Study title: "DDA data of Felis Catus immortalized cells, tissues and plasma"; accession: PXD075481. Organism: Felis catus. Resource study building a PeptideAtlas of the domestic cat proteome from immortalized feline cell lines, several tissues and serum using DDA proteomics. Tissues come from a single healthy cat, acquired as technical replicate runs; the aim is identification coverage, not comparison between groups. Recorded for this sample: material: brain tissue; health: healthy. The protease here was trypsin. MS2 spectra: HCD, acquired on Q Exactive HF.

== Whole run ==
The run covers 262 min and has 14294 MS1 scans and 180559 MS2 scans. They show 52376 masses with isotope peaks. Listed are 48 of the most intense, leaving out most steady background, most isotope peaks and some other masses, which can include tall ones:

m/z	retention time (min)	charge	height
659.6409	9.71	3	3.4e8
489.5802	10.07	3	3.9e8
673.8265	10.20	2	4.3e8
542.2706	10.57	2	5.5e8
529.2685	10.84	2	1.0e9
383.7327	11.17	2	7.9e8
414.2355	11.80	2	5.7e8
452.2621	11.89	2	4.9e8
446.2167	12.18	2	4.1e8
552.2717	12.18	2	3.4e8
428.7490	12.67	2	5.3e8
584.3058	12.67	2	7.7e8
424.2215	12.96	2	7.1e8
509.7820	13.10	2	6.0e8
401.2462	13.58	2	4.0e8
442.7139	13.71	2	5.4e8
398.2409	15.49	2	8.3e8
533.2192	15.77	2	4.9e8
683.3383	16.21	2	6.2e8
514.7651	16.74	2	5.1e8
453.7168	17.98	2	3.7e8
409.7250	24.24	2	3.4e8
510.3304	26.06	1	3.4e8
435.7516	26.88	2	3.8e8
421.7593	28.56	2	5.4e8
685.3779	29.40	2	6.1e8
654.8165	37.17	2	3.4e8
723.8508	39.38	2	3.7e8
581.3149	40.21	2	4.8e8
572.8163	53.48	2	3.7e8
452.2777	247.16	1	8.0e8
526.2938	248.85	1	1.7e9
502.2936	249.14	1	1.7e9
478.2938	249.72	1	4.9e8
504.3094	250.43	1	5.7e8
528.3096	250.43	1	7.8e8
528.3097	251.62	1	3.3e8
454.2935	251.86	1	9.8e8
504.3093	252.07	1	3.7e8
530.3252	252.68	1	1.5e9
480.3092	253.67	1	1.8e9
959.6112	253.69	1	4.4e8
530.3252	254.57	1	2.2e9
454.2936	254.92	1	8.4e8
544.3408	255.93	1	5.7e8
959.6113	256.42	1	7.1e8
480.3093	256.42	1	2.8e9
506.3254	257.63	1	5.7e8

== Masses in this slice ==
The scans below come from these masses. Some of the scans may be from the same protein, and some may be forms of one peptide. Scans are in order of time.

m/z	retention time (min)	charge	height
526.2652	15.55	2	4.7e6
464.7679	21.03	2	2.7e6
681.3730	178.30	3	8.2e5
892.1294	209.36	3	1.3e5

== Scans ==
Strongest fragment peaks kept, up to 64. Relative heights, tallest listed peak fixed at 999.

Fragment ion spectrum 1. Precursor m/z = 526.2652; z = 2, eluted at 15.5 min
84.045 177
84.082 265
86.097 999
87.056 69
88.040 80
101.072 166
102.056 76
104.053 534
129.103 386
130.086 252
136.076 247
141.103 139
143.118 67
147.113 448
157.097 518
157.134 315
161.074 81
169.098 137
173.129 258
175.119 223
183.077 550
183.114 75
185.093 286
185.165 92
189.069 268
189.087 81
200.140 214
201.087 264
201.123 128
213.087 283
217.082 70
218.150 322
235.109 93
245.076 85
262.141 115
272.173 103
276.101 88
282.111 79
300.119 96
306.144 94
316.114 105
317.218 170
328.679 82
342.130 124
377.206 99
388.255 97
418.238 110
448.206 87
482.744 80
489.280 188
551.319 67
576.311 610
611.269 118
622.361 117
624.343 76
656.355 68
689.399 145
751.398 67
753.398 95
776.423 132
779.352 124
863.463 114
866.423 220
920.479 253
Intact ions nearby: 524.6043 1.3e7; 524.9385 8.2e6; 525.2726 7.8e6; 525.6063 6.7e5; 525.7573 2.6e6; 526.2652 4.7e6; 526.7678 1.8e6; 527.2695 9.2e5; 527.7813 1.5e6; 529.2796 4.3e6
Interpreted peaks:
  175.119 y1 +R
  418.238 y4 +ATA
  489.280 y5 +A
  576.311 y6 +S
  689.399 y7 +L
  776.423 y8 +S
  863.463 y9 +S
  920.479 y10 +G
  189.069 b2 +MG
  276.101 b3 +S
  161.074 a2
  86.097 imm. L/I
  104.053 imm. M
Possible peptides:
- MGSSLSAATAR	99%
Probable co-eluting peptide: SPDEAYAVAK, 2+, precursor 525.76. Ions: y1 147.113, b2 185.093, y2 218.150, b3 300.119, y3 317.218, y4 388.255, y5 551.319, y7 751.398, y8 866.423

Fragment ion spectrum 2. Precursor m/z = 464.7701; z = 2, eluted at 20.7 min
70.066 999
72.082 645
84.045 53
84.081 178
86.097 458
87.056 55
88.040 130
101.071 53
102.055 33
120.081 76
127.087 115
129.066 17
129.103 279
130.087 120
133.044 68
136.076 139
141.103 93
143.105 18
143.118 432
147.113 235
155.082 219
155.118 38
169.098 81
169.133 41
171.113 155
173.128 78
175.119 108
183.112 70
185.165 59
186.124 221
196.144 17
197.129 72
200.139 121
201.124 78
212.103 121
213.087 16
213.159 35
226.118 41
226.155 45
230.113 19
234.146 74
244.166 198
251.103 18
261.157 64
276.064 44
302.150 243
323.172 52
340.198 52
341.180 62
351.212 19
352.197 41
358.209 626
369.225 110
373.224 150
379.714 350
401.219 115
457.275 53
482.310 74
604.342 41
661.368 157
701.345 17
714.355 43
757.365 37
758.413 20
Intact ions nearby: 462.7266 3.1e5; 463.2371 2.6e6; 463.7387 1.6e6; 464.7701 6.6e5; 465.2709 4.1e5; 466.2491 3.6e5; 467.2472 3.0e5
Interpreted peaks:
  147.113 y1 +K
  261.157 y2 +N
  358.209 y3 +P
  457.275 y4 +V
  604.342 y5 +F
  661.368 y6 +G
  758.413 y7 +P
  379.714 y7++
  171.113 b2 +VA
  129.103 y1-H2O
  130.087 y1-NH3
  340.198 y3-H2O
  341.180 y3-NH3
  143.118 a2
  127.087 int PG-CO
  141.103 int AP-CO
  155.082 int PG
  169.098 int AP
  169.133 int VP-CO
  197.129 int VP
  212.103 int PN
  226.118 int APG
  302.150 int PGF
  401.219 int PGFV
  70.066 imm. P
  72.082 imm. V
  84.081 imm. K-NH3
  87.056 imm. N
  120.081 imm. F
Possible peptides:
- VAPGFVPNK	99%

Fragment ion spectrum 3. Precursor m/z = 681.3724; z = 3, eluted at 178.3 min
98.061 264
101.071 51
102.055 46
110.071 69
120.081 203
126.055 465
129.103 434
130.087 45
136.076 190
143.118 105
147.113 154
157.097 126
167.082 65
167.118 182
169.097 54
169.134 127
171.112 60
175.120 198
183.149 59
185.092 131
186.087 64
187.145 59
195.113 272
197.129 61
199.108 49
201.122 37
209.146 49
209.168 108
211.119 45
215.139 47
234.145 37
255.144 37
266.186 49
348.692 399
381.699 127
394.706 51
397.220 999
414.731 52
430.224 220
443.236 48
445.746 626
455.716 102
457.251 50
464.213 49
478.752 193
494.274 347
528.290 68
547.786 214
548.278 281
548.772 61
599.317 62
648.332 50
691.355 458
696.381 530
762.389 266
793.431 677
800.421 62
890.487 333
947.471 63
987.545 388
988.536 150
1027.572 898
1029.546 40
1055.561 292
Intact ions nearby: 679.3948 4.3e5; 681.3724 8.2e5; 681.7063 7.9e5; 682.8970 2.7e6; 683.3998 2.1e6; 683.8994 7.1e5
Interpreted peaks:
  175.120 y1 +R
  457.251 y4 +GQP
  528.290 y5 +A
  696.381 y7 +PA
  348.692 y7++
  793.431 y8 +P
  397.220 y8++
  890.487 y9 +P
  445.746 y9++
  987.545 y10 +P
  494.274 y10++
  691.355 b7
  762.389 b8 +A
  381.699 b8++
  430.224 b9++ +P
  478.752 b10++ +P
  1055.561 b11 +V
  255.144 y2-NH3
  211.119 b2-NH3
  1027.572 a11
  167.118 int PP-CO
  169.097 int AP
  169.134 int PV-CO
  186.087 int GQ
  195.113 int PP
  197.129 int PV
  464.213 int PPGPD
  101.071 imm. Q
Possible peptides:
- ARPPGPDAPPVPPPPAAGQPR	99%

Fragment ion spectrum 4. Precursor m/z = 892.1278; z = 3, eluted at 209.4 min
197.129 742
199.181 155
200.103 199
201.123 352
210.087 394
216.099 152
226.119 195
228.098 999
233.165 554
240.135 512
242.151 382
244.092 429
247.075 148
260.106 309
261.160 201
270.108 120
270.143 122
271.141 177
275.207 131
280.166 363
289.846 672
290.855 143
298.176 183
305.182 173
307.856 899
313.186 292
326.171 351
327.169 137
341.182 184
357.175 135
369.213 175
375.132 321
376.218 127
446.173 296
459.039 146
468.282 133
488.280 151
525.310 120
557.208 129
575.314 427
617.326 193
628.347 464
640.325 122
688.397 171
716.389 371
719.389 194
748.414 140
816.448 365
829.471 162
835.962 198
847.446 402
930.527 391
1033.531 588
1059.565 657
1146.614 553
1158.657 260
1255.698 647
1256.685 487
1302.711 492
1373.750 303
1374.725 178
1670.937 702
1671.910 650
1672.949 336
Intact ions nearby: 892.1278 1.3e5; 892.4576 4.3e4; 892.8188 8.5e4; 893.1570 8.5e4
Interpreted peaks:
  275.207 y2 +KK
  719.389 y6
  847.446 y7 +Q
  1033.531 y8 +W
  1146.614 y9 +L
  1302.711 y11 +GV
  1373.750 y12 +A
  1670.937 y15 +PSL
  835.962 y15++
  228.098 b3-H2O
  341.182 b4-H2O
  240.135 int AAP
  242.151 int LAG
  271.141 int QAA
  280.166 int PSL-H2O
  298.176 int PSL
  357.175 int LQD
  369.213 int APSL
  375.132 int QDM
  446.173 int DMQA
Possible peptides:
- ASSLQDMQAAPSLAGVLWQDLSEKK with an M+1 precursor	85%
- another sequence or form	15%

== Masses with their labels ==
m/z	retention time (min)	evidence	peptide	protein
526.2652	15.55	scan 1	MGSSLSAATAR	STK32C
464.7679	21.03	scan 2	VAPGFVPNK	STK32C
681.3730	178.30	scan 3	ARPPGPDAPPVPPPPAAGQPR	STK32C
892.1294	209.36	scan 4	ASSLQDMQAAPSLAGVLWQDLSEKK with an M+1 precursor	STK32C

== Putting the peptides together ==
- Scans 1, 2, 3 and 4: 4 peptides of Protein kinase domain-containing protein (STK32C, A0ABI7X4L9). These scans cover residues 24-44, 68-78 and 384-417 of its 528 residues.